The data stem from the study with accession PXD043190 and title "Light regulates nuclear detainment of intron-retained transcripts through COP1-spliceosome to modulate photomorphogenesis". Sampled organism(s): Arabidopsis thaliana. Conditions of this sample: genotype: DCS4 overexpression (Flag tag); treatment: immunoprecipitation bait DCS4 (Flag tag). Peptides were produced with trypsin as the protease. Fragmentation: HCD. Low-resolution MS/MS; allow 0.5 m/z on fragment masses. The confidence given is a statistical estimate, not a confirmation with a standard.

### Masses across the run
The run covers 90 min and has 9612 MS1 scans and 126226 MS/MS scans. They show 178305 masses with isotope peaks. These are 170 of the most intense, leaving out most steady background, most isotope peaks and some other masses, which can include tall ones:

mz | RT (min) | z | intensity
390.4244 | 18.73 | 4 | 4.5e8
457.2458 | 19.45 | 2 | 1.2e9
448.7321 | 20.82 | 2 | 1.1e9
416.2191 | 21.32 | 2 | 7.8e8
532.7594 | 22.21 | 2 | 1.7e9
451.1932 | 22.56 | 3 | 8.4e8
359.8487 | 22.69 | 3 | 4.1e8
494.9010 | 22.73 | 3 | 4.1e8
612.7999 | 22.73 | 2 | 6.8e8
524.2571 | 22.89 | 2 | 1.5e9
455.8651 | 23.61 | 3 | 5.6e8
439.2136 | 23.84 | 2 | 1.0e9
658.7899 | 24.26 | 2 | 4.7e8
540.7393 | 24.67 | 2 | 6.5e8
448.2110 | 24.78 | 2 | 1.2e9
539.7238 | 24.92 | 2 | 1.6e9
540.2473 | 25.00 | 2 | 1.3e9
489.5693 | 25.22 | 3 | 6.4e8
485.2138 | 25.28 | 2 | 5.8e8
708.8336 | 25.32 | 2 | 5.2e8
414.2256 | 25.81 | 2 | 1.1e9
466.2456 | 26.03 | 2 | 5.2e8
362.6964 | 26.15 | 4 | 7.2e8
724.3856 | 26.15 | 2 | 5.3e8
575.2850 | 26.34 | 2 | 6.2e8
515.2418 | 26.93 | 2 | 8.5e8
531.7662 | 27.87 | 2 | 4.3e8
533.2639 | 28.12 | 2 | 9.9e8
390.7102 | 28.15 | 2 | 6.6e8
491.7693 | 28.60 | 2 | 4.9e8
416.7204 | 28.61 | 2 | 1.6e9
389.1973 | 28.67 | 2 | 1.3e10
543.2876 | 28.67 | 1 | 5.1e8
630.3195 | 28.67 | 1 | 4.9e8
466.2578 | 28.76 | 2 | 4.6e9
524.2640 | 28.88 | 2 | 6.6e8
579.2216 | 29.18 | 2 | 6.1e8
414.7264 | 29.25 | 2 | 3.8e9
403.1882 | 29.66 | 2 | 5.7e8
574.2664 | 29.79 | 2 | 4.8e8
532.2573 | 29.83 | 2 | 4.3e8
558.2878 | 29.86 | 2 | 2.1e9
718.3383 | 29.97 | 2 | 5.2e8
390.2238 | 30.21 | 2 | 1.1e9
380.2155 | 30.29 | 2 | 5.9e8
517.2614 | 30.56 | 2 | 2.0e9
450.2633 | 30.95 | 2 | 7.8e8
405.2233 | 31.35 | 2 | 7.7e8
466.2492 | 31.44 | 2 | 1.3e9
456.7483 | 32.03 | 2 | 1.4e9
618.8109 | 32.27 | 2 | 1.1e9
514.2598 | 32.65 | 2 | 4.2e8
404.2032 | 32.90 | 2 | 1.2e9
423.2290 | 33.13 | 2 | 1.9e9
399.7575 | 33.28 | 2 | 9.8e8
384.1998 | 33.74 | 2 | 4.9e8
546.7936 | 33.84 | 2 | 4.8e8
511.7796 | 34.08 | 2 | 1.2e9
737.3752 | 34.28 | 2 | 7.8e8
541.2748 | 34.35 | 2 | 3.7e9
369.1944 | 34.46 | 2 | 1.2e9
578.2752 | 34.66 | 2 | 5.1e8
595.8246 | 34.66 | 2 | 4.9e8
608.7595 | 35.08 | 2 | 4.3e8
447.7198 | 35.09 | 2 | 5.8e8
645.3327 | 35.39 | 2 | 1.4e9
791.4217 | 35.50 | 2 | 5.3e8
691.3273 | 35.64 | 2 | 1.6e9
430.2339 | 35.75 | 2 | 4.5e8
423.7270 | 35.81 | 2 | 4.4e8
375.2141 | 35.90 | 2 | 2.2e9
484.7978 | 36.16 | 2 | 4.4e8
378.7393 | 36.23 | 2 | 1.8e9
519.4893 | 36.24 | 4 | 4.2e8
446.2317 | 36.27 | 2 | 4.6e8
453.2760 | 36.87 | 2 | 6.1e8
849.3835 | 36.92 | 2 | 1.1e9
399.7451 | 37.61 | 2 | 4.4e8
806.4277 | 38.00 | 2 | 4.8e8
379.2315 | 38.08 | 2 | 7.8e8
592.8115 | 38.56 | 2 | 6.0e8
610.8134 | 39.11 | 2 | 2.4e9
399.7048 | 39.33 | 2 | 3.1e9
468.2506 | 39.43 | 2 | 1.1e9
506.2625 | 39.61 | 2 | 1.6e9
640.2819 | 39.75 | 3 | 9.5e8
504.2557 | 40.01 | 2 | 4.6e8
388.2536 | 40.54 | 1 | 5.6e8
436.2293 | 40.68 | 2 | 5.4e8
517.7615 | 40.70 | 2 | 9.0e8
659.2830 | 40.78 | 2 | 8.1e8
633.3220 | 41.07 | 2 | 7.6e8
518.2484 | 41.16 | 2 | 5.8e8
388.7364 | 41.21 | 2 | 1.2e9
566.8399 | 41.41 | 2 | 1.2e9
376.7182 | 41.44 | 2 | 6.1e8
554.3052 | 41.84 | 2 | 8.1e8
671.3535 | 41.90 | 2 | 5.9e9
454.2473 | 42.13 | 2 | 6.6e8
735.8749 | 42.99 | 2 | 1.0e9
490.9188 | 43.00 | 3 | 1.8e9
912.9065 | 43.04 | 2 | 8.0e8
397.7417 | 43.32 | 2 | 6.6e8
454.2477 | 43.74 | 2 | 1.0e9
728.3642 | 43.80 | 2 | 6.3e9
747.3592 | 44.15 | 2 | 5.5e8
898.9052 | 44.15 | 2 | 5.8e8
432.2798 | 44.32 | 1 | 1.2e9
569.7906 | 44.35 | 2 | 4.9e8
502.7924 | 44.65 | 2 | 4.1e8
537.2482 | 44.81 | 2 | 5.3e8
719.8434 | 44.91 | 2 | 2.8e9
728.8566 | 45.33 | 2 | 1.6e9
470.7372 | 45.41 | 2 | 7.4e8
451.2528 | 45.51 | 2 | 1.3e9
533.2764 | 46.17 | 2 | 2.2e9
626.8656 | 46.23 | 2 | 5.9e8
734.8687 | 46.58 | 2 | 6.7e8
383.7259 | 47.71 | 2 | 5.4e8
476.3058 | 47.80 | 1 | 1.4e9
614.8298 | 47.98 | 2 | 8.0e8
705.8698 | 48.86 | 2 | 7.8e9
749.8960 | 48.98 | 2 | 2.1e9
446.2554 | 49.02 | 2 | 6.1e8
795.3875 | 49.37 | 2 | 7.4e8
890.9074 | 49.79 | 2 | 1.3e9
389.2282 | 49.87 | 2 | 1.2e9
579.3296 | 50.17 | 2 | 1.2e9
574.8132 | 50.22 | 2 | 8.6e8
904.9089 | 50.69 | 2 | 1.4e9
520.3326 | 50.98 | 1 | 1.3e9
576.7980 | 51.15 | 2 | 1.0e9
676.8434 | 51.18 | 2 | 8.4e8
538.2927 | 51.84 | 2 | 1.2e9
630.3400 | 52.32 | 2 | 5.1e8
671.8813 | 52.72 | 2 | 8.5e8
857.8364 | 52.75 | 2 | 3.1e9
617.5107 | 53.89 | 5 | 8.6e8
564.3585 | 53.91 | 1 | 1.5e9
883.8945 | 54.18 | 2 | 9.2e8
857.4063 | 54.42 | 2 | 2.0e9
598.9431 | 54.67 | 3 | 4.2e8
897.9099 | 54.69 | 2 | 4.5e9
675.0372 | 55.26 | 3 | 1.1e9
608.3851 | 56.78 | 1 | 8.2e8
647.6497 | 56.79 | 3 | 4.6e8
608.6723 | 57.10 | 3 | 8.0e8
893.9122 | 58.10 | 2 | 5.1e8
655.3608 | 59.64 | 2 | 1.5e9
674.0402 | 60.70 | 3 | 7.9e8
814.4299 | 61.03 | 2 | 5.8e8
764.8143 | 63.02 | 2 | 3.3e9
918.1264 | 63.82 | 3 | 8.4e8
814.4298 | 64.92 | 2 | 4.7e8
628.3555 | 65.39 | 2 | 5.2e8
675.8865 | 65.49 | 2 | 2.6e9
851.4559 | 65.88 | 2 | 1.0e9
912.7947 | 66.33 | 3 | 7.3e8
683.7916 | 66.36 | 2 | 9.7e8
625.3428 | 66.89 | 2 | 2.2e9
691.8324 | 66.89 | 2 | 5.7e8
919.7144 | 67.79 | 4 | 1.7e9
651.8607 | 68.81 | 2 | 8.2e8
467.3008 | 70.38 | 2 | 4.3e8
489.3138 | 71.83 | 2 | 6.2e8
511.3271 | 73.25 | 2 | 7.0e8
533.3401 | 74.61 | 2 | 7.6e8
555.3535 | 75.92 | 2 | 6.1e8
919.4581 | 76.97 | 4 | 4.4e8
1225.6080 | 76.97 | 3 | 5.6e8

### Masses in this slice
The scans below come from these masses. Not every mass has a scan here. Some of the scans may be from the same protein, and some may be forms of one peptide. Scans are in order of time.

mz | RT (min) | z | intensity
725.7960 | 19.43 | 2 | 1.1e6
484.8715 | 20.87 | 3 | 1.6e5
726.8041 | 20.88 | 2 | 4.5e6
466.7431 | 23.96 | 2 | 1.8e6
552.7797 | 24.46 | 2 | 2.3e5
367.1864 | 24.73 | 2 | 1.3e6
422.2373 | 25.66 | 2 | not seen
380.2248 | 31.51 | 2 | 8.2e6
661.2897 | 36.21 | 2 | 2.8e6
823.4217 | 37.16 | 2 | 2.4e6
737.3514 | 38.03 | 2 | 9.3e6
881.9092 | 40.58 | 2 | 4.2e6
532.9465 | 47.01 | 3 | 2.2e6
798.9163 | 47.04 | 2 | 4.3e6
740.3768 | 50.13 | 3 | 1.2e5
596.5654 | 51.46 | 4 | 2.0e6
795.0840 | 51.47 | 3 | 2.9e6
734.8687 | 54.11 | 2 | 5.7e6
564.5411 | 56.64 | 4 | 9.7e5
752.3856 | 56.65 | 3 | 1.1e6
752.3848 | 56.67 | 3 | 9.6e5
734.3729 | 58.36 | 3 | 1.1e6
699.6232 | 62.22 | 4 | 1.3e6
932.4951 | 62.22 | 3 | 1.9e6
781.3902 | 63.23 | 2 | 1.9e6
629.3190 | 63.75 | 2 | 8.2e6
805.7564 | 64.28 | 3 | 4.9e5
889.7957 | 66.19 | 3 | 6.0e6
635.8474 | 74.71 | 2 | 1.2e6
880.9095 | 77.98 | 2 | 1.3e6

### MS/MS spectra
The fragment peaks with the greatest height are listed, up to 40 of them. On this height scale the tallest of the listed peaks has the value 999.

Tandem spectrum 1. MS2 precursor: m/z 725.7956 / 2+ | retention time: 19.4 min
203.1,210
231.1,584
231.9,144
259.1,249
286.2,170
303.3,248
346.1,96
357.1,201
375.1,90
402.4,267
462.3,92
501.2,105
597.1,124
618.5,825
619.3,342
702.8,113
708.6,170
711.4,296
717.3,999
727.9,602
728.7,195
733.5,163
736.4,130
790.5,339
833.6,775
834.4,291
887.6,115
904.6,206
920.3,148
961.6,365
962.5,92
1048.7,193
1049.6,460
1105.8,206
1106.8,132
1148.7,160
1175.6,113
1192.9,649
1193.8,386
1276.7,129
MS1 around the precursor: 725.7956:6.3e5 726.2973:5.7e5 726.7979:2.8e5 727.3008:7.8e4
Interpretation: M[Oxidation]E[Dehydrated]SGSGNGDSEVQR
Match probability: 90%
Peak labels:
717.3	precursor-H2O^2
618.5	y(5)
833.6	b(9)
1192.9	y(12)
1049.6	b(11)
1193.8	y(12) 13C
961.6	y(9)
619.3	y(5) 13C
790.5	y(7)
834.4	b(9) 13C
402.4	y(3)
303.3	y(2)
904.6	y(8)
1105.8	y(11)
1048.7	y(10)
733.5	y(6)
1148.7	b(12)
920.3	b(10)
1106.8	y(11) 13C
1276.7	b(13)
597.1	y(12)^2
887.6	y(8)-NH3
1175.6	y(12)-NH3
962.5	y(9) 13C
462.3	a(5)

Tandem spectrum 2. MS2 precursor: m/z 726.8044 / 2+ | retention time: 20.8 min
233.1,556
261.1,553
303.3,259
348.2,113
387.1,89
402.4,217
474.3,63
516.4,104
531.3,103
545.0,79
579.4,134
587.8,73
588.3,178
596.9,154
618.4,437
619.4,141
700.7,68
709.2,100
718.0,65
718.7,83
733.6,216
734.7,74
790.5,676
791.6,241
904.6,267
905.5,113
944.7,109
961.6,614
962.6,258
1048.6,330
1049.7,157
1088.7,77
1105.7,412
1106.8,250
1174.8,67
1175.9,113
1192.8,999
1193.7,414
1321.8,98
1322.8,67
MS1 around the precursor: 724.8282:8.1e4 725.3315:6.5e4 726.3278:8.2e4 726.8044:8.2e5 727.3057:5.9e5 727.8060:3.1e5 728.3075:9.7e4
Against scan 1, this peptide measures about 2.02 Da heavier. The peaks in common include that scan's y(6), y(7), y(8), y(9), y(10), y(11), y(12) and y(12)^2.
Interpretation: MESGSGNGDSEVQR
Match probability: 99%
Peak labels:
1192.8	y(12)
790.5	y(7)
961.6	y(9)
233.1	a(2)
261.1	b(2)
618.4	y(5)
1193.7	y(12) 13C
1105.7	y(11)
1048.6	y(10)
904.6	y(8)
303.3	y(2)
962.6	y(9) 13C
1106.8	y(11) 13C
791.6	y(7) 13C
402.4	y(3)
733.6	y(6)
1049.7	y(10) 13C
596.9	y(12)^2
619.4	y(5) 13C
348.2	b(3)
944.7	y(9)-NH3
531.3	y(4) or b(6)-H2O
1321.8	y(13)
387.1	b(4)-H2O or y(7)-H2O^2
1088.7	y(11)-NH3
734.7	y(6) 13C
587.8	y(12)-H2O^2
1322.8	y(13) 13C
1174.8	y(12)-H2O
718.0	precursor-H2O^2
474.3	b(5)-H2O

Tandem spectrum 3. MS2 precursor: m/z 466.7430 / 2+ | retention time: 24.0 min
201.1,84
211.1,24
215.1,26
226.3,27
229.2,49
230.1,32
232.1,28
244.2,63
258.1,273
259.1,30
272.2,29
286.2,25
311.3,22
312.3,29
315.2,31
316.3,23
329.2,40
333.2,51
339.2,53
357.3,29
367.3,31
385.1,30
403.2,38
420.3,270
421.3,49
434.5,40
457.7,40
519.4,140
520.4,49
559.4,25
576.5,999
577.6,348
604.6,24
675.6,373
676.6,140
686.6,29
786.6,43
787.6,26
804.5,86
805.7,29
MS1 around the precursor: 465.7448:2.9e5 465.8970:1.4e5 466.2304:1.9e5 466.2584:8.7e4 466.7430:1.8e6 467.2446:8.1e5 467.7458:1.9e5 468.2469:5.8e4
Interpretation: GAEVGVSTGR
Match probability: 99%
Peak labels:
576.5	y(6)
675.6	y(7)
577.6	y(6) 13C
258.1	b(3)
420.3	y(4)
676.6	y(7) 13C
519.4	y(5)
804.5	y(8)
339.2	b(4)-H2O
333.2	y(3)
421.3	y(4) 13C
520.4	y(5) 13C
786.6	y(8)-H2O
315.2	y(3)-H2O
357.3	b(4)
805.7	y(8) 13C
232.1	y(2)
215.1	y(2)-NH3
559.4	y(6)-NH3

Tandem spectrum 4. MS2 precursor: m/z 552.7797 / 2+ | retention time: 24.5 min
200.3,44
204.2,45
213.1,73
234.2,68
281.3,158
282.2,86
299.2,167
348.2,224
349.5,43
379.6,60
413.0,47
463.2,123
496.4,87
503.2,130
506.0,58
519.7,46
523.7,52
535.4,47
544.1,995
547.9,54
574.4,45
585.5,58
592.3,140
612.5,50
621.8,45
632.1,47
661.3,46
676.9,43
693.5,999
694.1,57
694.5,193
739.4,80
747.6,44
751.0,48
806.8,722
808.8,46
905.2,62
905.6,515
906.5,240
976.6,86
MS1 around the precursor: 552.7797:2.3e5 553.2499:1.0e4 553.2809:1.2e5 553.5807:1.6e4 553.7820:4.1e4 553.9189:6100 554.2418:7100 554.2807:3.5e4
Interpretation: QAVITEDGSGK
Match probability: 99%
Peak labels:
693.5	y(7)
544.1	precursor-H2O^2
806.8	y(8)
905.6	y(9)
906.5	y(9) 13C
348.2	y(4)
299.2	b(3)
281.3	b(3)-H2O
592.3	y(6)
463.2	y(5)
496.4	b(5)-NH3
976.6	y(10)
739.4	b(7)-H2O
574.4	y(6)-H2O
204.2	y(2)
200.3	b(2)

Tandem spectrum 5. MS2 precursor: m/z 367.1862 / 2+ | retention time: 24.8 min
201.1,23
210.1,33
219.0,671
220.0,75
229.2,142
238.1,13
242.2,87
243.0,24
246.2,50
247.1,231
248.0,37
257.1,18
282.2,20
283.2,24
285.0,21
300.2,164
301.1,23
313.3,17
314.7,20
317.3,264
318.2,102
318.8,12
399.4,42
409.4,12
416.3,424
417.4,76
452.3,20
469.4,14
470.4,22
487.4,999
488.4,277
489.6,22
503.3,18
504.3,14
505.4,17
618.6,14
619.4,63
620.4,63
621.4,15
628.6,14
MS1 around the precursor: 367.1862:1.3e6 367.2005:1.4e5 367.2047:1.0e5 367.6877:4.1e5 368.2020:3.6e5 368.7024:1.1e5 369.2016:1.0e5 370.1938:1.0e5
Interpretation: DMAVAAR
Match probability: 99%
Peak labels:
487.4	y(5)
219.0	a(2)
416.3	y(4)
317.3	y(3)
247.1	b(2)
300.2	b(3)-H2O or y(3)-NH3
229.2	b(2)-H2O or y(2)-NH3
246.2	y(2)

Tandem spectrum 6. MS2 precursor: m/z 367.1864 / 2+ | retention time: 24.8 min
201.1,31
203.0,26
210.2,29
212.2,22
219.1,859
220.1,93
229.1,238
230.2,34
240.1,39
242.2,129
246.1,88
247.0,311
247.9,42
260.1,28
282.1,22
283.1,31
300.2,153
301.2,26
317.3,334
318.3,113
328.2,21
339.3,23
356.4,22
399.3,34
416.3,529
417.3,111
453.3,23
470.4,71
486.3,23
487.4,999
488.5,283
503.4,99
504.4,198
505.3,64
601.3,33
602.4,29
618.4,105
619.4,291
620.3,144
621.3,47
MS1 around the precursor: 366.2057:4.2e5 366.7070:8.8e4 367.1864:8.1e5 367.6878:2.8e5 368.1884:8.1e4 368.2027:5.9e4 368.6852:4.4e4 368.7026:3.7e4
The same precursor as scan 5 and at about the same time. The peaks in common include that scan's b(2), y(2), y(3), y(4) and y(5).
Interpretation: DMAVAAR
Match probability: 99%
Peak labels:
487.4	y(5)
219.1	a(2)
416.3	y(4)
317.3	y(3)
247.0	b(2)
488.5	y(5) 13C
229.1	b(2)-H2O or y(2)-NH3
300.2	b(3)-H2O or y(3)-NH3
618.4	y(6)
246.1	y(2)
601.3	y(6)-NH3

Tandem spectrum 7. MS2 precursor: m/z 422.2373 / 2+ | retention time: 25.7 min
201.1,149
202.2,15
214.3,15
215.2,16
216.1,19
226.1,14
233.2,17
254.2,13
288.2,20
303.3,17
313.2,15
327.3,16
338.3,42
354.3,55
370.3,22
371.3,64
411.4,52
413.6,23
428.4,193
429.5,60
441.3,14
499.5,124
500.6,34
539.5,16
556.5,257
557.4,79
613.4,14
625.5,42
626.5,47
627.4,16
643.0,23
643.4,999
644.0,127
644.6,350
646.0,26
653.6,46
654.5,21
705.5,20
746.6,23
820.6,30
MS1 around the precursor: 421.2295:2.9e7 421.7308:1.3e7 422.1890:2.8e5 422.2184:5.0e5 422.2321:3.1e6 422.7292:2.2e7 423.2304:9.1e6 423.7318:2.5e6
Interpretation: SLSGAGPVR
Match probability: 99%
Peak labels:
643.4	y(7)
556.5	y(6)
428.4	y(4)
201.1	b(2)
499.5	y(5)
557.4	y(6) 13C
371.3	y(3)
429.5	y(4) 13C
354.3	y(3)-NH3
411.4	y(4)-NH3
626.5	y(7)-NH3
625.5	y(7)-H2O
500.6	y(5) 13C
627.4	y(7)-NH3 13C

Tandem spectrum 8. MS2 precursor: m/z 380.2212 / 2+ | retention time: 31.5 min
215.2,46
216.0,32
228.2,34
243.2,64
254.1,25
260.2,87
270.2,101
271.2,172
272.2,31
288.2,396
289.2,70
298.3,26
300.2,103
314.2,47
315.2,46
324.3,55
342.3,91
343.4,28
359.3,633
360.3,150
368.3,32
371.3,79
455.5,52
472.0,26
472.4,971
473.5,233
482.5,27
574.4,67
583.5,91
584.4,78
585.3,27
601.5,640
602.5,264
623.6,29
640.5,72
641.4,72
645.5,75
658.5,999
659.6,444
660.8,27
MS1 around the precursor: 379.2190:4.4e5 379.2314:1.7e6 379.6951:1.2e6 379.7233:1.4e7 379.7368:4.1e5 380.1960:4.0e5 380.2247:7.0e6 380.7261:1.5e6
Interpretation: TGELALR
Match probability: 99%
Peak labels:
658.5	y(6)
472.4	y(4)
601.5	y(5)
359.3	y(3)
659.6	y(6) 13C
288.2	b(3) or y(2)
602.5	y(5) 13C
473.5	y(4) 13C
271.2	y(2)-NH3 or b(3)-NH3
360.3	y(3) 13C
270.2	b(3)-H2O
342.3	y(3)-NH3
583.5	y(5)-H2O
260.2	a(3)
640.5	y(6)-H2O
641.4	y(6)-NH3

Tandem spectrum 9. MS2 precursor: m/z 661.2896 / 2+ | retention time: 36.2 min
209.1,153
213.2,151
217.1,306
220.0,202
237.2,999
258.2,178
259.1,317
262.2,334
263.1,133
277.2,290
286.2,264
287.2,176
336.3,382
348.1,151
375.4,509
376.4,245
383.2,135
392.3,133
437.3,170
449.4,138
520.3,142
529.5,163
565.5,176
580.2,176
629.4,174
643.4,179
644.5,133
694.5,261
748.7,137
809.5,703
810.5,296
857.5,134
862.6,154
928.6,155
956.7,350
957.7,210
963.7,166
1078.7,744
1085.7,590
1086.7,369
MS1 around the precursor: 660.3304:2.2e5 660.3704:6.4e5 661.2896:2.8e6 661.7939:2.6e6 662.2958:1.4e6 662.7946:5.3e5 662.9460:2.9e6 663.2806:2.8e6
Interpretation: VHVTQEDFEM[Oxidation]A
Match probability: 99%
Peak labels:
237.2	y(2) or b(2)
809.5	b(7)
1085.7	y(9) or b(9)
336.3	b(3)
956.7	b(8)
810.5	b(7) 13C
694.5	b(6)
957.7	b(8) 13C
565.5	b(5)
437.3	b(4)
928.6	a(8)
209.1	a(2)
348.1	b(6)^2 or y(3)-H2O

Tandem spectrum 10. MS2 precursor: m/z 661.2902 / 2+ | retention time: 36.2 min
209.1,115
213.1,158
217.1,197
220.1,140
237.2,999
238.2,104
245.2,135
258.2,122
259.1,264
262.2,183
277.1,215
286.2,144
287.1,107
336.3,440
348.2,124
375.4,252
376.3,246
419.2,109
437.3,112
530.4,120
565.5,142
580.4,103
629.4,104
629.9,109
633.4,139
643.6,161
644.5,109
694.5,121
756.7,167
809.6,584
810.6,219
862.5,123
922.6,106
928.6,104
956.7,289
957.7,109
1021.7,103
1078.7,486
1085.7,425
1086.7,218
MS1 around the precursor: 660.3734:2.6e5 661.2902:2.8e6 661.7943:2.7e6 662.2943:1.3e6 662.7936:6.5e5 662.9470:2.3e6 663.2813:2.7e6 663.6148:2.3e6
The same precursor as scan 9 and at about the same time. Shared peaks include scan 9's b(3), b(4), b(5), b(6), b(7) and b(8).
Interpretation: VHVTQEDFEM[Oxidation]A
Match probability: 99%
Peak labels:
237.2	y(2) or b(2)
809.6	b(7)
336.3	b(3)
1085.7	y(9) or b(9)
956.7	b(8)
810.6	b(7) 13C
565.5	b(5)
694.5	b(6)
209.1	a(2)
437.3	b(4)
957.7	b(8) 13C

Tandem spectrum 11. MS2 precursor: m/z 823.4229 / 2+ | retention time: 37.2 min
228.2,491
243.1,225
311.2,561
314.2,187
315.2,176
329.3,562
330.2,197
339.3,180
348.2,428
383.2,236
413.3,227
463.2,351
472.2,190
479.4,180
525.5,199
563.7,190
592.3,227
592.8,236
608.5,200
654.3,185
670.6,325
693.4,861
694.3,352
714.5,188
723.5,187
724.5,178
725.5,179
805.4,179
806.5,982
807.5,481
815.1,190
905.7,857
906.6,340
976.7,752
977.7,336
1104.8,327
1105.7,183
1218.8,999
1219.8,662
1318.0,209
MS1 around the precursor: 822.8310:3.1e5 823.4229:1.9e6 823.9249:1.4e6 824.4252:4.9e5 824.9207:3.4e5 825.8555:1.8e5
Compared with scan 4, this peptide measures about 541.29 Da heavier. The peaks in common include that scan's y(4), y(5), y(6), y(7), y(8), y(9) and y(10).
Interpretation: LNTVNQAVITEDGSGK
Match probability: 99%
Peak labels:
1218.8	y(12)
806.5	y(8)
693.4	y(7)
905.7	y(9)
976.7	y(10)
1219.8	y(12) 13C
329.3	b(3)
311.2	b(3)-H2O
228.2	b(2)
807.5	y(8) 13C
348.2	y(4)
694.3	y(7) 13C
463.2	y(5)
906.6	y(9) 13C
977.7	y(10) 13C
1104.8	y(11)
670.6	b(6)
592.3	y(6)
1318.0	y(13)
525.5	b(5)-NH3
723.5	b(7)-H2O
1105.7	y(11) 13C

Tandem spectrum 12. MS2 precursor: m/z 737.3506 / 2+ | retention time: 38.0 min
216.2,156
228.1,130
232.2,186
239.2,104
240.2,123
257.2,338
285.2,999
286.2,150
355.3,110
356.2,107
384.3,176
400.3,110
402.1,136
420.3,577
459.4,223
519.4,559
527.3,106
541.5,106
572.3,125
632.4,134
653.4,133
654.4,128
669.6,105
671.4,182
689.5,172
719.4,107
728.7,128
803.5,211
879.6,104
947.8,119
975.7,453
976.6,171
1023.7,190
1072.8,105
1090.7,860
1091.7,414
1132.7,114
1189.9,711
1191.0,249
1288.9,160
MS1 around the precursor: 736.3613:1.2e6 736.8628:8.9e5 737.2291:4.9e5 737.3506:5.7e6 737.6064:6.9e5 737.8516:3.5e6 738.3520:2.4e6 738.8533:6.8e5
Interpretation: GQVVDGDNGIVYTH
Match probability: 99%
Peak labels:
285.2	b(3)
1090.7	y(10)
1189.9	y(11)
420.3	y(3)
519.4	y(4)
975.7	y(9)
1091.7	y(10) 13C
257.2	y(2)
1191.0	y(11) 13C
803.5	y(7)
671.4	b(7)
384.3	b(4)
689.5	y(6)
976.6	y(9) 13C
1288.9	y(12)
632.4	y(5)
653.4	b(7)-H2O
728.7	precursor-H2O^2
239.2	y(2)-H2O

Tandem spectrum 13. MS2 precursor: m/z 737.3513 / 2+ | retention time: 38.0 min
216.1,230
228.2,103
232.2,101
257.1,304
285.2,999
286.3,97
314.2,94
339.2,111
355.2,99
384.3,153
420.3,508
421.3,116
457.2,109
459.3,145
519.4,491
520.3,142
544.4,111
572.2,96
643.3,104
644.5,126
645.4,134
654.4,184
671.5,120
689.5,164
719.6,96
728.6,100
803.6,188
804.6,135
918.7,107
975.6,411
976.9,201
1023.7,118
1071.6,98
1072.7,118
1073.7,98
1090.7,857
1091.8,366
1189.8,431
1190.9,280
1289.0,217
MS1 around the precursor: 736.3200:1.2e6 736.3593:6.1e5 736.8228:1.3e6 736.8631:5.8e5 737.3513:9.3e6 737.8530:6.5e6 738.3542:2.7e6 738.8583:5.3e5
Same precursor as scan 12 and at about the same time. Recurring here: scan 12's y(3), y(4), y(6), y(7), y(9), y(10), y(11) and y(12).
Interpretation: GQVVDGDNGIVYTH
Match probability: 99%
Peak labels:
285.2	b(3)
1090.7	y(10)
420.3	y(3)
519.4	y(4)
1189.8	y(11)
975.6	y(9)
1091.8	y(10) 13C
257.1	y(2)
1190.9	y(11) 13C
1289.0	y(12)
803.6	y(7)
654.4	b(7)-NH3
689.5	y(6)
384.3	b(4)
520.3	y(4) 13C
671.5	b(7) or y(6)-H2O
1072.7	y(10)-H2O
421.3	y(3) 13C
918.7	y(8)
728.6	precursor-H2O^2
1073.7	y(10)-H2O 13C

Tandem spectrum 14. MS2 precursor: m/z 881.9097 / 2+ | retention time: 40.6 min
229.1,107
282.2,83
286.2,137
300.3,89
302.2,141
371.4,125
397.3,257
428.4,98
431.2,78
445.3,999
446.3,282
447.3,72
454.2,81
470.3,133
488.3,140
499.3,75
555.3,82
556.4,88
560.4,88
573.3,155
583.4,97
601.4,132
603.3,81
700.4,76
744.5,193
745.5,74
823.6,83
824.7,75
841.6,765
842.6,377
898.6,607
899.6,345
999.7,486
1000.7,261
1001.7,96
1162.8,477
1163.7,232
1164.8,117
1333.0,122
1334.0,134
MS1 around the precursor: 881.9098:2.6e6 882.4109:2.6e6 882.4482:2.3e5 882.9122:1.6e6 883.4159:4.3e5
Interpretation: SDVEGLYTGPPSDPNSK
Match probability: 99%
Peak labels:
445.3	y(4)
841.6	y(8)
898.6	y(9)
999.7	y(10)
1162.8	y(11)
842.6	y(8) 13C
899.6	y(9) 13C
446.3	y(4) 13C
1000.7	y(10) 13C
1163.7	y(11) 13C
744.5	y(7)
302.2	b(3)
488.3	b(5)
470.3	b(5)-H2O
601.4	b(6)
1333.0	y(13)
428.4	y(4)-NH3
583.4	b(6)-H2O
560.4	y(5)
823.6	y(8)-H2O
431.2	b(4)
745.5	y(7) 13C

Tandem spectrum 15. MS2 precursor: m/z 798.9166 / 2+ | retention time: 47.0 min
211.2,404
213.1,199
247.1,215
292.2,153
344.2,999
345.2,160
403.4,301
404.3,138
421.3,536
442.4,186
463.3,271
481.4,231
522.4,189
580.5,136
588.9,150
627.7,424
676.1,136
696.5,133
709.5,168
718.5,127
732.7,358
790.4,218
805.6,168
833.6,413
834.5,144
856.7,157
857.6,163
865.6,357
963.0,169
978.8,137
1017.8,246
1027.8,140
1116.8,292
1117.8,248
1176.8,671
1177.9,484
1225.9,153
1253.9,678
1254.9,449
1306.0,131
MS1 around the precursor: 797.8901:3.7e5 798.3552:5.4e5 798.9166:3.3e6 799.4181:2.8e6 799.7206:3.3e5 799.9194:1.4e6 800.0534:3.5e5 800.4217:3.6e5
Interpretation: KYEPTIGVEVHPLD
Match probability: 99%
Peak labels:
344.2	y(3)
1253.9	b(11)
1176.8	y(11)
421.3	b(3)
1177.9	y(11) 13C
1254.9	b(11) 13C
627.7	b(11)^2
732.7	b(6) or b(13)^2
865.6	y(8)
403.4	b(3)-H2O
1116.8	b(10)
463.3	y(4)-H2O
1117.8	b(10) 13C
1017.8	b(9)
481.4	y(4)
790.4	precursor-H2O^2
247.1	y(2)
709.5	y(6)
1225.9	a(11)
292.2	b(2)
588.9	y(11)^2
978.8	y(9)
676.1	b(12)^2
580.5	y(5)
1306.0	y(12)

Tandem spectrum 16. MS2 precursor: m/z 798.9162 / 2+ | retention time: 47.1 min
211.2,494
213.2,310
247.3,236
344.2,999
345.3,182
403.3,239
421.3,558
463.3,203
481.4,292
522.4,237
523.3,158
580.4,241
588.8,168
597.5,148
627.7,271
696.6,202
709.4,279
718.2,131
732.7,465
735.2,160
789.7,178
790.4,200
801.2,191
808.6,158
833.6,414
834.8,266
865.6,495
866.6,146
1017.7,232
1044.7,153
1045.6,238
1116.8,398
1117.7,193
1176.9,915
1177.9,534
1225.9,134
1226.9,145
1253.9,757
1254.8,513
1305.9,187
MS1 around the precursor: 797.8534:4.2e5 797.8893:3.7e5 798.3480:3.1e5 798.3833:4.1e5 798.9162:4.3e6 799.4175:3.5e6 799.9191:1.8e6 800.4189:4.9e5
The same precursor as scan 15 and at about the same time. Shared peaks include scan 15's y(2), y(3), y(4), y(5), y(6), y(8), y(11) and y(12).
Interpretation: KYEPTIGVEVHPLD
Match probability: 99%
Peak labels:
344.2	y(3)
1176.9	y(11)
1253.9	b(11)
421.3	b(3)
1177.9	y(11) 13C
1254.8	b(11) 13C
865.6	y(8)
732.7	b(6)
1116.8	b(10)
481.4	y(4)
709.4	y(6)
627.7	b(11)^2
580.4	y(5)
403.3	b(3)-H2O
247.3	y(2)
1017.7	b(9)
463.3	y(4)-H2O
1117.7	b(10) 13C
1305.9	y(12)
789.7	b(7)
735.2	y(13)^2
808.6	y(7)
866.6	y(8) 13C
1225.9	a(11)

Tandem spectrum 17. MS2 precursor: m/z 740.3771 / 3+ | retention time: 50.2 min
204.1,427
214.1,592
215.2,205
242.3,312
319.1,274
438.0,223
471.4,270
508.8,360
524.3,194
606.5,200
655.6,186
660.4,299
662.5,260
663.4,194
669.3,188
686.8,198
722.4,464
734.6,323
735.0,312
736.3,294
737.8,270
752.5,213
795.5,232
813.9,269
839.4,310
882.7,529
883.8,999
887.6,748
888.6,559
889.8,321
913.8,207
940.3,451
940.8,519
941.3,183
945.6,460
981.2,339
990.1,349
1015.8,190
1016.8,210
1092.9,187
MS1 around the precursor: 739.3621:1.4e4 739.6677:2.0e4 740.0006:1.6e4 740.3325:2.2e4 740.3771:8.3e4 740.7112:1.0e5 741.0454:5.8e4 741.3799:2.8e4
Interpretation: QLVNSSFADLQKPQ[Deamidated]TELDGK
Match probability: 60%
Alternative assignments: QLVNSSFADLQ[Deamidated]KPQTELDGK (confidence 25%)
These differ only in where the modification sits.
Peak labels, assuming the first:
888.6	y(8)
722.4	y(13)^2
945.6	b(9)-NH3
940.3	y(17)^2
204.1	y(2)
734.6	precursor-H2O^3
242.3	b(2)
839.4	y(15)^2
660.4	y(18)^3
662.5	y(6)
1016.8	y(9)
686.8	y(12)^2
524.3	b(5)-H2O

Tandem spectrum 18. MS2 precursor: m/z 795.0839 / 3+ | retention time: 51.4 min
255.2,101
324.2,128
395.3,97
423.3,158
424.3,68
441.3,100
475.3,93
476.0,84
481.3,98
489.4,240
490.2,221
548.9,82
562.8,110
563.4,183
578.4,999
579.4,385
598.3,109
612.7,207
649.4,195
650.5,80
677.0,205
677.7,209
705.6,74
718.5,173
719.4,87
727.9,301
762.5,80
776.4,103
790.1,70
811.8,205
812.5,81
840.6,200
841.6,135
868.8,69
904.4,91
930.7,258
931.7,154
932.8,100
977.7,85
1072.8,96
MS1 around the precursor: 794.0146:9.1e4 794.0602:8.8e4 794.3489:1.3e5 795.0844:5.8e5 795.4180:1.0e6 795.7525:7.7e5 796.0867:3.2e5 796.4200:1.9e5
Interpretation: KLAGDQNLHFVETPALAPPEVH
Match probability: 99%
Peak labels:
578.4	y(5)
579.4	y(5) 13C
930.7	y(9)
489.4	b(9)^2
612.7	b(11)^2
677.0	b(12)^2
811.8	b(15)^2
840.6	b(8)
649.4	y(6)
718.5	b(13)-H2O^2
931.7	y(9) 13C
841.6	b(8) 13C
562.8	b(10)^2
255.2	y(2)
481.3	y(4)
977.7	b(9)
762.5	y(7)
650.5	y(6) 13C

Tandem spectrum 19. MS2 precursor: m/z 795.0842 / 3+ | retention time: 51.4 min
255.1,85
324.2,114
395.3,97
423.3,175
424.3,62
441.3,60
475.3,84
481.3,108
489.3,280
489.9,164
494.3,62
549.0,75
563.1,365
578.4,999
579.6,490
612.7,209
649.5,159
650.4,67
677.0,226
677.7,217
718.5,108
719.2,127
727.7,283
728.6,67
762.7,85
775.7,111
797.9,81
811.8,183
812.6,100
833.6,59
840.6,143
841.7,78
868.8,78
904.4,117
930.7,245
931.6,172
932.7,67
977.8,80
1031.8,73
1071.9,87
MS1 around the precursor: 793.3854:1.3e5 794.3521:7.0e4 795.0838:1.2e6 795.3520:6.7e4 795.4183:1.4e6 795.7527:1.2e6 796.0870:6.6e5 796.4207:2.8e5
Same precursor as scan 18 and at about the same time. Recurring here: that scan's b(11)^2, b(12)^2, b(15)^2, y(2), y(4), y(5), y(6) and y(9).
Interpretation: KLAGDQNLHFVETPALAPPEVH
Match probability: 99%
Peak labels:
578.4	y(5)
579.6	y(5) 13C
563.1	b(10)^2
727.7	b(13)^2
489.3	b(9)^2
930.7	y(9)
677.0	b(12)^2
612.7	b(11)^2
811.8	b(15)^2
931.6	y(9) 13C
649.5	y(6)
840.6	b(8)
481.3	y(4)
718.5	b(13)-H2O^2
1071.9	y(20)^2
255.1	y(2)
977.8	b(9)
841.7	b(8) 13C
1031.8	y(10)
650.4	y(6) 13C
833.6	y(8)

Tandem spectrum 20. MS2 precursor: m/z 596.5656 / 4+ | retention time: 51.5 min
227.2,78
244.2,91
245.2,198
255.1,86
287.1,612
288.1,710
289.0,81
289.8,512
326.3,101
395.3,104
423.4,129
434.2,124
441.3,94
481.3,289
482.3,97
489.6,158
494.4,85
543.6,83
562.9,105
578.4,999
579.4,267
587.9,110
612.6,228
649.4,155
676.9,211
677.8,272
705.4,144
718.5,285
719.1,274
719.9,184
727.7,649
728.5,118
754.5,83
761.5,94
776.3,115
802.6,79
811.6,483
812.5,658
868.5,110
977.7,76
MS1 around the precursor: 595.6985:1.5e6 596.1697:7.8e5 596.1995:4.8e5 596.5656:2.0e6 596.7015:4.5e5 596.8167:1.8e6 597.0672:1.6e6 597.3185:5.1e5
Same neutral mass as scan 19, in a different charge state and at about the same time. Recurring here: that scan's b(11)^2, b(12)^2, b(13)^2, b(15)^2, y(2), y(4), y(5) and y(6).
Interpretation: KLAGDQNLHFVETPALAPPEVH
Match probability: 99%
Peak labels:
578.4	y(5)
812.5	a(8)
727.7	b(13)^2
289.8	y(5)^2
811.6	b(15)^2
481.3	y(4)
718.5	b(13)-H2O^2
579.4	y(5) 13C
612.6	b(11)^2
676.9	b(12)^2
489.6	b(9)^2
649.4	y(6)
776.3	b(14)^2
562.9	b(10)^2
482.3	y(4) 13C
255.1	y(2)
802.6	b(15)-H2O^2
977.7	b(9)

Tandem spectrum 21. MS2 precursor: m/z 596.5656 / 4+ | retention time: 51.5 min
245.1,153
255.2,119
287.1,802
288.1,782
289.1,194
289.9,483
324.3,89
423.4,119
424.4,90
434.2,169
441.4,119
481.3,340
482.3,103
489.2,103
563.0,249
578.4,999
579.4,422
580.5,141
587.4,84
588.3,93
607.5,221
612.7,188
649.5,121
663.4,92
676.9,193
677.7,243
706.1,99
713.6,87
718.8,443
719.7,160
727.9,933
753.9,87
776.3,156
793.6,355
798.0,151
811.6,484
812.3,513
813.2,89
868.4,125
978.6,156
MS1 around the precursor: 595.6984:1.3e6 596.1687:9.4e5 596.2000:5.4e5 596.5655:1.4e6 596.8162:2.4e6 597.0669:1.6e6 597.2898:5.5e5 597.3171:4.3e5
The same precursor as scan 20 and at about the same time. The peaks in common include that scan's b(12)^2, b(14)^2, b(15)^2, y(2), y(4), y(5), y(5)^2 and y(6).
Interpretation: KLAGDQNLHFVETPALAPPEVH
Match probability: 90%
Peak labels:
578.4	y(5)
811.6	b(15)^2
289.9	y(5)^2
579.4	y(5) 13C
481.3	y(4)
563.0	b(10)^2
676.9	b(12)^2
612.7	b(11)^2
776.3	b(14)^2
868.4	b(16)^2
649.5	y(6)
255.2	y(2)
482.3	y(4) 13C
489.2	b(9)^2

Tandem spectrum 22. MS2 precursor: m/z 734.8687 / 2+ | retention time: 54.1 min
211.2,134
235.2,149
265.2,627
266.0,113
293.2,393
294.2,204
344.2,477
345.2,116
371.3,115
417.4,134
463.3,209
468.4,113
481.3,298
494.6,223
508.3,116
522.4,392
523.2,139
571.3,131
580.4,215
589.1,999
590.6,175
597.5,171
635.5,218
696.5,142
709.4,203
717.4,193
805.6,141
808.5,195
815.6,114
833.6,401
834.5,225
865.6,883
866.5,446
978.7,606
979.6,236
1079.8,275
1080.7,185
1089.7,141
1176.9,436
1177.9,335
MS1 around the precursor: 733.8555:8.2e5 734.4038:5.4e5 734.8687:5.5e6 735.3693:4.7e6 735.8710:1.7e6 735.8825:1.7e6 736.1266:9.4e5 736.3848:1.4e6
Compared with scan 16, this peptide measures about 128.10 Da lighter. The peaks in common include scan 16's y(3), y(4), y(5), y(6), y(7), y(8) and y(11). Shifted by that mass: that scan's b(3) to 293.2 (b(2) here).
Interpretation: YEPTIGVEVHPLD
Match probability: 99%
Peak labels:
589.1	y(11)^2
865.6	y(8)
265.2	a(2)
978.7	y(9)
344.2	y(3)
866.5	y(8) 13C
1176.9	y(11)
293.2	b(2)
1177.9	y(11) 13C
481.3	y(4)
1079.8	y(10)
979.6	y(9) 13C
580.4	y(5)
463.3	a(4) or y(4)-H2O
709.4	y(6)
808.5	y(7)
1080.7	y(10) 13C

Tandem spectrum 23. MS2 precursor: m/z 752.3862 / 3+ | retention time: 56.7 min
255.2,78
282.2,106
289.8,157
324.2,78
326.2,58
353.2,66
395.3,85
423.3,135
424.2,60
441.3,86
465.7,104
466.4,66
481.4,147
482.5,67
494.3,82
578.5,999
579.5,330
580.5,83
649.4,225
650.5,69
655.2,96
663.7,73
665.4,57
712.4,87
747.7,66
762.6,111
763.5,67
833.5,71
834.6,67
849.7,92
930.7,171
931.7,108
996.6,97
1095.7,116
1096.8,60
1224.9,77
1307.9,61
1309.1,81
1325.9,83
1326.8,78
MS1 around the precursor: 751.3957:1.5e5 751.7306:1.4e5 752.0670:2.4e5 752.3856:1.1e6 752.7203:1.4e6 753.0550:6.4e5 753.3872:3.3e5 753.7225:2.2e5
Against scan 18, the neutral mass is about 128.09 Da lighter. Shared peaks include scan 18's y(2), y(4), y(5), y(6), y(7) and y(9). Moved by the same mass, divided by the ion's charge: scan 18's b(8) to 712.4 (b(7) here), b(9) to 849.7 (b(8) here), b(15)^2 to 747.7 (b(14)^2 here).
Interpretation: LAGDQNLHFVETPALAPPEVH
Match probability: 99%
Peak labels:
578.5	y(5)
579.5	y(5) 13C
649.4	y(6)
930.7	y(9)
289.8	y(5)^2
481.4	y(4)
1095.7	b(10)
762.6	y(7)
931.7	y(9) 13C
996.6	b(9)
849.7	b(8)
712.4	b(7)
1325.9	b(12)
1326.8	b(12) 13C
255.2	y(2)
1224.9	b(11)
663.7	b(12)^2
833.5	y(8)
650.5	y(6) 13C
763.5	y(7) 13C
747.7	b(14)^2
1307.9	b(12)-H2O
1096.8	b(10) 13C

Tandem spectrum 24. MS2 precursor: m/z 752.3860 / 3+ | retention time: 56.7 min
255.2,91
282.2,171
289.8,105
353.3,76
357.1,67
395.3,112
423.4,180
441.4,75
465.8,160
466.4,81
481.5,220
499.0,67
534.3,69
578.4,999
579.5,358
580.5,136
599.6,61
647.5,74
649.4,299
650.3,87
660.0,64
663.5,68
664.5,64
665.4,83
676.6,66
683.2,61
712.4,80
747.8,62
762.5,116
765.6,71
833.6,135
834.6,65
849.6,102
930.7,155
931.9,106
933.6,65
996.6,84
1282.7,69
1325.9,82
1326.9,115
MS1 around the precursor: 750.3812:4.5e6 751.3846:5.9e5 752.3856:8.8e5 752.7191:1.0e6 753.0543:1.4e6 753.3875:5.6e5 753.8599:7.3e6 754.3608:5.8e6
The same precursor as scan 23 and at about the same time. Recurring here: scan 23's y(2), y(4), y(5), y(5)^2, y(6), y(7), y(8) and y(9).
Interpretation: LAGDQNLHFVETPALAPPEVH
Match probability: 99%
Peak labels:
578.4	y(5)
579.5	y(5) 13C
649.4	y(6)
481.5	y(4)
465.8	y(9)^2
930.7	y(9)
833.6	y(8)
762.5	y(7)
931.9	y(9) 13C
289.8	y(5)^2
849.6	b(8)
255.2	y(2)
650.3	y(6) 13C
996.6	b(9)
1325.9	b(12)
712.4	b(7)
663.5	b(12)^2
357.1	b(4)
499.0	b(9)^2
834.6	y(8) 13C
747.8	b(14)^2

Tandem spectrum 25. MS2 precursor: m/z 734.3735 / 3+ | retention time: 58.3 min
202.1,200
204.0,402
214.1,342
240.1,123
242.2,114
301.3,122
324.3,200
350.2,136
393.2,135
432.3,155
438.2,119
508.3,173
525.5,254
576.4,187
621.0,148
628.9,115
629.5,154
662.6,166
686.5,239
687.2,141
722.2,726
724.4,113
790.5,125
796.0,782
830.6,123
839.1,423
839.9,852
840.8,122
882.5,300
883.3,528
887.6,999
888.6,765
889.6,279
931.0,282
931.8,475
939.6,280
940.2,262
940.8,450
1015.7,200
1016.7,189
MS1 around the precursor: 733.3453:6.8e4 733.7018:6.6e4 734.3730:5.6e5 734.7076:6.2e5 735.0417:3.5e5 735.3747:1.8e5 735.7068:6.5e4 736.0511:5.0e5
Interpretation: [Gln->pyro-Glu]-QLVNSSFADLQKPQTELDGK
Match probability: 99%
Peak labels:
887.6	y(8)
722.2	y(13)^2
839.1	y(15)^2
204.0	y(2)
882.5	y(16)^2
939.6	y(17)^2
525.5	b(5)
686.5	y(12)^2
324.3	b(3)
1015.7	y(9)
662.6	y(6)
432.3	y(4)
790.5	y(7)
830.6	b(8)
301.3	y(3)-H2O
438.2	b(4)
628.9	y(11)^2

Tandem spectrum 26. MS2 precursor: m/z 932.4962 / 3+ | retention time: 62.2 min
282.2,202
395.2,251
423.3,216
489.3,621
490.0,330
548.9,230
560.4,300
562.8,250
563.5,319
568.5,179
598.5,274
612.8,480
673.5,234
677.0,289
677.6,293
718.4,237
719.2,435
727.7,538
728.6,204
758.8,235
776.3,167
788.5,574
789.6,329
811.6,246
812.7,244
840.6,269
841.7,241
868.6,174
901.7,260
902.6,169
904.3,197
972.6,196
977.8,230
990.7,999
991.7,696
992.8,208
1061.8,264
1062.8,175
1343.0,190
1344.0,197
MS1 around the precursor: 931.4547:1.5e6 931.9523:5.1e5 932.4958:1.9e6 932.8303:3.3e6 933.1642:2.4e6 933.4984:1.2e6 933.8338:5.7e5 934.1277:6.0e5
Against scan 20, the neutral mass is about 412.23 Da heavier. Recurring here: that scan's b(9), b(9)^2, b(11)^2, b(12)^2, b(14)^2 and b(15)^2. Moved by the same mass: scan 20's y(5) to 990.7 (y(9) here), y(6) to 1061.8 (y(10) here).
Interpretation: KLAGDQNLHFVETPALAPPEVHIDIA
Match probability: 90%
Peak labels:
990.7	y(9)
991.7	y(9) 13C
489.3	b(9)^2
727.7	b(13)^2 or b(7)
612.8	b(11)^2
677.0	b(12)^2
840.6	b(8)
1061.8	y(10)
811.6	b(15)^2
977.8	b(9)
1344.0	y(13) 13C
972.6	y(9)-H2O
1343.0	y(13)
568.5	y(5)
1062.8	y(10) 13C
776.3	b(14)^2

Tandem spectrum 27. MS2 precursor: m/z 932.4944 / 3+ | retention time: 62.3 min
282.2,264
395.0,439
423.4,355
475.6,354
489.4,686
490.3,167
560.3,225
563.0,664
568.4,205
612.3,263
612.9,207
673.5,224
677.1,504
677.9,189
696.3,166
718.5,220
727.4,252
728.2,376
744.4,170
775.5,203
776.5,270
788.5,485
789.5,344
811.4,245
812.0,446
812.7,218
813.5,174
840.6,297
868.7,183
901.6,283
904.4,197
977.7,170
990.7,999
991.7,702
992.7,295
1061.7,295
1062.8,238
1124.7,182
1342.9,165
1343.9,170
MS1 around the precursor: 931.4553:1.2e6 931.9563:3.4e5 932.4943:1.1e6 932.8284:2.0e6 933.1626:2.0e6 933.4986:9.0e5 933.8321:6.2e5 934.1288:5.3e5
The same precursor as scan 26 and at about the same time. Shared peaks include that scan's b(9)^2, b(11)^2, b(12)^2, b(15)^2, y(5), y(9), y(10) and y(13).
Interpretation: KLAGDQNLHFVETPALAPPEVHIDIA
Match probability: 99%
Peak labels:
990.7	y(9)
991.7	y(9) 13C
489.4	b(9)^2
563.0	b(10)^2
677.1	b(12)^2
840.6	b(8)
1061.7	y(10)
612.3	b(11)^2
727.4	b(7) or b(13)^2
811.4	b(15)^2
1062.8	y(10) 13C
718.5	b(13)-H2O^2
568.4	y(5)
1124.7	b(10)
977.7	b(9)
1343.9	y(13) 13C
1342.9	y(13)

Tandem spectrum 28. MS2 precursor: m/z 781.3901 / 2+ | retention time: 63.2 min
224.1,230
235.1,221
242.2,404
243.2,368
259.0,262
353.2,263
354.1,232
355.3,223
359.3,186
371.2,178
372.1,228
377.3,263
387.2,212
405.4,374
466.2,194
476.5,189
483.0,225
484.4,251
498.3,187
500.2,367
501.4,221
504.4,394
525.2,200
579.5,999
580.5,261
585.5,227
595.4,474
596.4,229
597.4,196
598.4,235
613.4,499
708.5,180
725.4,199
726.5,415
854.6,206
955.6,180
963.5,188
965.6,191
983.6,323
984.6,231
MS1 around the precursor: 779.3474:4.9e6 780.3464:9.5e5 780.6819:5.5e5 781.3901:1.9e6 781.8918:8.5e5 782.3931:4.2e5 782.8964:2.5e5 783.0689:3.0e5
Interpretation: EELQLLQEPGSYVG
Match probability: 99%
Peak labels:
579.5	y(6)
613.4	b(5)
595.4	b(5)-H2O
726.5	b(6)
500.2	b(4)
983.6	b(8)
259.0	b(2)
580.5	y(6) 13C
984.6	b(8) 13C
372.1	b(3)
585.5	a(5)
854.6	b(7)
965.6	b(8)-H2O
708.5	y(7) or b(6)-H2O

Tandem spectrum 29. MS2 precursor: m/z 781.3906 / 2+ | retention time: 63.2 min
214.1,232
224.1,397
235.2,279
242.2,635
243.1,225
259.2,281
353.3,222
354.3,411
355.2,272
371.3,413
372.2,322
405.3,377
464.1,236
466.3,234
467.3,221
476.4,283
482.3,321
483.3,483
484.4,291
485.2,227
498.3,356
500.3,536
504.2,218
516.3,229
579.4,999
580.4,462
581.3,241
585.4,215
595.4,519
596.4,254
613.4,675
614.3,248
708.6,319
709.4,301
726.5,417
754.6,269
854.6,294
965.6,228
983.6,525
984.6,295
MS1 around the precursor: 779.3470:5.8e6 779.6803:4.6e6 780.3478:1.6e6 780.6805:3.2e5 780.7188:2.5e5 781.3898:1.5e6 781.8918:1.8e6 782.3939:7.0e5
Same precursor as scan 28 and at about the same time. Recurring here: scan 28's b(2), b(4), b(5), b(6), b(7), b(8) and y(6).
Interpretation: EELQLLQEPGSYVG
Match probability: 99%
Peak labels:
579.4	y(6)
613.4	b(5)
500.3	b(4)
983.6	b(8)
595.4	b(5)-H2O
483.3	b(4)-NH3
580.4	y(6) 13C
726.5	b(6)
354.3	b(3)-H2O
482.3	y(5)
984.6	b(8) 13C
854.6	b(7)
259.2	b(2)
614.3	b(5) 13C
965.6	b(8)-H2O
585.4	a(5)

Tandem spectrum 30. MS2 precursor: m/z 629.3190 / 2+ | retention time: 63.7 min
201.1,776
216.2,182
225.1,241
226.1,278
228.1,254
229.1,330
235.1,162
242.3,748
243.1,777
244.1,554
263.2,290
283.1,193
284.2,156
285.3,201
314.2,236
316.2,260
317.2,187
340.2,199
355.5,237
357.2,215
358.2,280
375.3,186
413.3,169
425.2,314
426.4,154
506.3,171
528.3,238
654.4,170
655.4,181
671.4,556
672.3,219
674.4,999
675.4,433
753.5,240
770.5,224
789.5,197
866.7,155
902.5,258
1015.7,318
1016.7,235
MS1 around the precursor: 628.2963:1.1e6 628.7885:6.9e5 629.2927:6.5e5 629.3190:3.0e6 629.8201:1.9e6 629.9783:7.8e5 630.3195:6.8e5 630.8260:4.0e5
Interpretation: DLEQNAVLNEL
Match probability: 95%
Peak labels:
201.1	a(2)
671.4	b(6)
229.1	b(2)
358.2	b(3)
753.5	b(7)-NH3
770.5	b(7)
672.3	b(6) 13C
357.2	y(3)-H2O
340.2	b(3)-H2O
375.3	y(3)
654.4	b(6)-NH3

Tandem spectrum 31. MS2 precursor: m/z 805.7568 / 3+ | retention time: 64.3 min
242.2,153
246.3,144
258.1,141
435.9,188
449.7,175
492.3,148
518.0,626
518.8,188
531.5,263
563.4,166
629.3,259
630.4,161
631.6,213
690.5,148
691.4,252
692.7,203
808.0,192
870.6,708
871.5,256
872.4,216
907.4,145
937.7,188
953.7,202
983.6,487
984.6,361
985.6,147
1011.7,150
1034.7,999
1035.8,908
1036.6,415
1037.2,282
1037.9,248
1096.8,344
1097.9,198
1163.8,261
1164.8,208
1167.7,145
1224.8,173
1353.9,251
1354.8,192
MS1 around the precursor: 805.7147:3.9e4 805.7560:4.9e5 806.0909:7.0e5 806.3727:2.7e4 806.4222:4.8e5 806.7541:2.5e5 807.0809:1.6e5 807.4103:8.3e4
Interpretation: M[Oxidation]LREE[Dehydrated]LQLLQEPGSYVGEVVK
Match probability: 20%
Alternative assignments: M[Oxidation]LRE[Dehydrated]ELQLLQEPGSYVGEVVK (confidence 20%)
These differ only in where the modification sits.
Peak labels, assuming the first:
1034.7	y(10)
870.6	a(7)
518.0	y(10)^2
983.6	a(8)
1096.8	a(9)
531.5	y(5)
1163.8	y(11)
691.4	b(11)^2
1164.8	y(11) 13C
937.7	y(9)
1011.7	b(8)
246.3	y(2)

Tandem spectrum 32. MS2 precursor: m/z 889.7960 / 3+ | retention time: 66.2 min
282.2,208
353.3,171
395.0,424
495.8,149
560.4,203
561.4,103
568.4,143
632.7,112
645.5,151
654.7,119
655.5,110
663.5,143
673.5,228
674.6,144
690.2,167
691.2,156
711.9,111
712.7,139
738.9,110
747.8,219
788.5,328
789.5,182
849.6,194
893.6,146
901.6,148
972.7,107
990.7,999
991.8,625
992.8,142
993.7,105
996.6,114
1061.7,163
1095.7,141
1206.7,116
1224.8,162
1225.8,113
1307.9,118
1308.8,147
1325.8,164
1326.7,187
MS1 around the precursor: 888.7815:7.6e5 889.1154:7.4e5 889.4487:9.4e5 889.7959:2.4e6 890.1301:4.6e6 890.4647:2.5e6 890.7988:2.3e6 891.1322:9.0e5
Relative to scan 27, the neutral mass is about 128.10 Da lighter. Recurring here: that scan's y(5), y(9) and y(10). Shifted by that mass, divided by the ion's charge: that scan's b(9) to 849.6 (b(8) here), b(10) to 996.6 (b(9) here), b(15)^2 to 747.8 (b(14)^2 here).
Interpretation: LAGDQNLHFVETPALAPPEVHIDIA
Match probability: 99%
Peak labels:
990.7	y(9)
991.8	y(9) 13C
747.8	b(14)^2
849.6	b(8)
1325.8	b(12)
1061.7	y(10)
1308.8	b(12)-NH3
893.6	y(8)
568.4	y(5)
663.5	b(12)^2
1095.7	b(10)
654.7	b(12)-H2O^2
1206.7	b(11)-H2O
996.6	b(9)
711.9	b(13)^2
972.7	y(9)-H2O

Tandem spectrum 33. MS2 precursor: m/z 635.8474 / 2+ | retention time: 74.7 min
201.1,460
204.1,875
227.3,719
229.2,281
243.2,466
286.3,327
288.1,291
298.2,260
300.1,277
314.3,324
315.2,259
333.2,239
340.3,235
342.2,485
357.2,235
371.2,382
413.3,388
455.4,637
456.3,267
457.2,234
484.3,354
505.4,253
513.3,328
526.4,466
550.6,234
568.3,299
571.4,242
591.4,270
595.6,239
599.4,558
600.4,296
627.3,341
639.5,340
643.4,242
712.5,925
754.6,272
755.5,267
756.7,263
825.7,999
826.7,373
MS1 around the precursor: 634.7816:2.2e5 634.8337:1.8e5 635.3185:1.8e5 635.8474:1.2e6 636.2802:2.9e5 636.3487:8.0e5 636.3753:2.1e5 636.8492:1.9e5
Interpretation: ILLDIADALEAN
Match probability: 99%
Peak labels:
825.7	b(8)
204.1	y(2)
227.3	b(2)
455.4	b(4)
826.7	b(8) 13C
627.3	precursor-H2O^2
639.5	b(6)
568.3	b(5)
754.6	b(7)
456.3	b(4) 13C
333.2	y(3)
340.3	b(3)

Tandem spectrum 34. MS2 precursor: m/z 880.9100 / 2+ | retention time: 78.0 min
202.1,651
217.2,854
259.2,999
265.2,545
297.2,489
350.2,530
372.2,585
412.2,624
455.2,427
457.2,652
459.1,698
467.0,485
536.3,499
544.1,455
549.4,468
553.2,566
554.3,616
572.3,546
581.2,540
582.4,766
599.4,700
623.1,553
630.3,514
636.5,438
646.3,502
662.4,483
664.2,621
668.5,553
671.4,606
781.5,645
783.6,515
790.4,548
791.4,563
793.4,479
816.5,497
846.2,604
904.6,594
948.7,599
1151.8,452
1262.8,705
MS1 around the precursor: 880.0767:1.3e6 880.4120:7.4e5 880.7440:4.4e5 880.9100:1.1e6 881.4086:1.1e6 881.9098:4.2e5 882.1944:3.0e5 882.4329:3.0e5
Interpretation: NSGLGGLSFDEGQFSVF
Match probability: 85%
Peak labels:
259.2	b(3)
582.4	b(7)-NH3
1262.8	b(13)
599.4	b(7)
202.1	b(2)
412.2	b(5)-NH3
372.2	b(4)
265.2	y(2)

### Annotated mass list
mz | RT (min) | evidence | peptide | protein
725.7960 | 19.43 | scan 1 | M[Oxidation]E[Dehydrated]SGSGNGDSEVQR | hypothetical protein (A0A7G2FBV7) (or a close relative)
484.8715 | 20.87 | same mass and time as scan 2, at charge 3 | MESGSGNGDSEVQR | hypothetical protein (A0A7G2FBV7) (or a close relative)
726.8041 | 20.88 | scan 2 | MESGSGNGDSEVQR | hypothetical protein (A0A7G2FBV7) (or a close relative)
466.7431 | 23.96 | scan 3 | GAEVGVSTGR | P5CSA
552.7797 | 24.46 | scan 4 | QAVITEDGSGK | CYP37
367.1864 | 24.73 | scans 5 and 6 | DMAVAAR | P5CSA (or a close relative)
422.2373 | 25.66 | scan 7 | SLSGAGPVR | CARB
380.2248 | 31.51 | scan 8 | TGELALR | CYP37
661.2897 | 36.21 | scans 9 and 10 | VHVTQEDFEM[Oxidation]A | hypothetical protein (A0A7G2FBV7) (or a close relative)
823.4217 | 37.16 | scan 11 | LNTVNQAVITEDGSGK | CYP37
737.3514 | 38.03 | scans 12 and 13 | GQVVDGDNGIVYTH | P5CSA (or a close relative)
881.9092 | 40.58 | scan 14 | SDVEGLYTGPPSDPNSK | P5CSA
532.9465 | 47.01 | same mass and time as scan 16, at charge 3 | KYEPTIGVEVHPLD | hypothetical protein (A0A7G2FBV7) (or a close relative)
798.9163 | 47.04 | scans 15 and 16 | KYEPTIGVEVHPLD | hypothetical protein (A0A7G2FBV7) (or a close relative)
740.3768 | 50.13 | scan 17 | QLVNSSFADLQKPQ[Deamidated]TELDGK (site uncertain) | P5CSA
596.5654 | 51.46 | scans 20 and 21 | KLAGDQNLHFVETPALAPPEVH | hypothetical protein (A0A7G2FBV7)
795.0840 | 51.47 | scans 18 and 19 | KLAGDQNLHFVETPALAPPEVH | hypothetical protein (A0A7G2FBV7)
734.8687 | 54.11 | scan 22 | YEPTIGVEVHPLD | hypothetical protein (A0A7G2FBV7) (or a close relative)
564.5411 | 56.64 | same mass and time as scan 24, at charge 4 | LAGDQNLHFVETPALAPPEVH | hypothetical protein (A0A7G2FBV7)
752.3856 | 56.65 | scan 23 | LAGDQNLHFVETPALAPPEVH | hypothetical protein (A0A7G2FBV7)
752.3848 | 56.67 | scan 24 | LAGDQNLHFVETPALAPPEVH | hypothetical protein (A0A7G2FBV7)
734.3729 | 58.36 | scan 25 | [Gln->pyro-Glu]-QLVNSSFADLQKPQTELDGK | P5CSA
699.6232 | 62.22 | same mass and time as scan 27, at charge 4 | KLAGDQNLHFVETPALAPPEVHIDIA | hypothetical protein (A0A7G2FBV7)
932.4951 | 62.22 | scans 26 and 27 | KLAGDQNLHFVETPALAPPEVHIDIA | hypothetical protein (A0A7G2FBV7)
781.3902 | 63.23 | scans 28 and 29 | EELQLLQEPGSYVG | hypothetical protein (A0A7G2FBV7) (or a close relative)
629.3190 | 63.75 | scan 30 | DLEQNAVLNEL | P5CSA
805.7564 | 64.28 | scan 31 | M[Oxidation]LREE[Dehydrated]LQLLQEPGSYVGEVVK (only a guess) | hypothetical protein (A0A7G2FBV7) (or a close relative), if the peptide is right
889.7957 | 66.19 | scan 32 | LAGDQNLHFVETPALAPPEVHIDIA | hypothetical protein (A0A7G2FBV7)
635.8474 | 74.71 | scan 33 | ILLDIADALEAN | P5CSA
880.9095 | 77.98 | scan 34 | NSGLGGLSFDEGQFSVF | CYP37

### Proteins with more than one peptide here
- Scans 1, 2, 9, 10, 15, 16, 18, 19, 20, 21, 22, 23, 24, 26, 27, 28, 29 and 32: 9 peptides of hypothetical protein (AT9943_LOCUS19623, A0A7G2FBV7). These scans cover residues 73-86, 250-263, 368-378, 440-453 and 569-594 of its 620 residues. 5 of the peptides could also come from a close relative. Scan 31 may belong here too.
- Scans 3, 5, 6, 12, 13, 14, 17, 25, 30 and 33: 7 peptides of Delta-1-pyrroline-5-carboxylate synthase A (P5CSA, P54887). These scans cover residues 74-93, 196-212, 297-303, 320-331, 554-564, 665-674 and 697-710 of its 717 residues. 2 of the peptides could also come from a close relative.
- Scans 4, 8, 11 and 34: 4 peptides of Peptidyl-prolyl cis-trans isomerase CYP37, chloroplastic (CYP37, P82869). These scans cover residues 126-132, 323-338 and 406-422 of its 466 residues.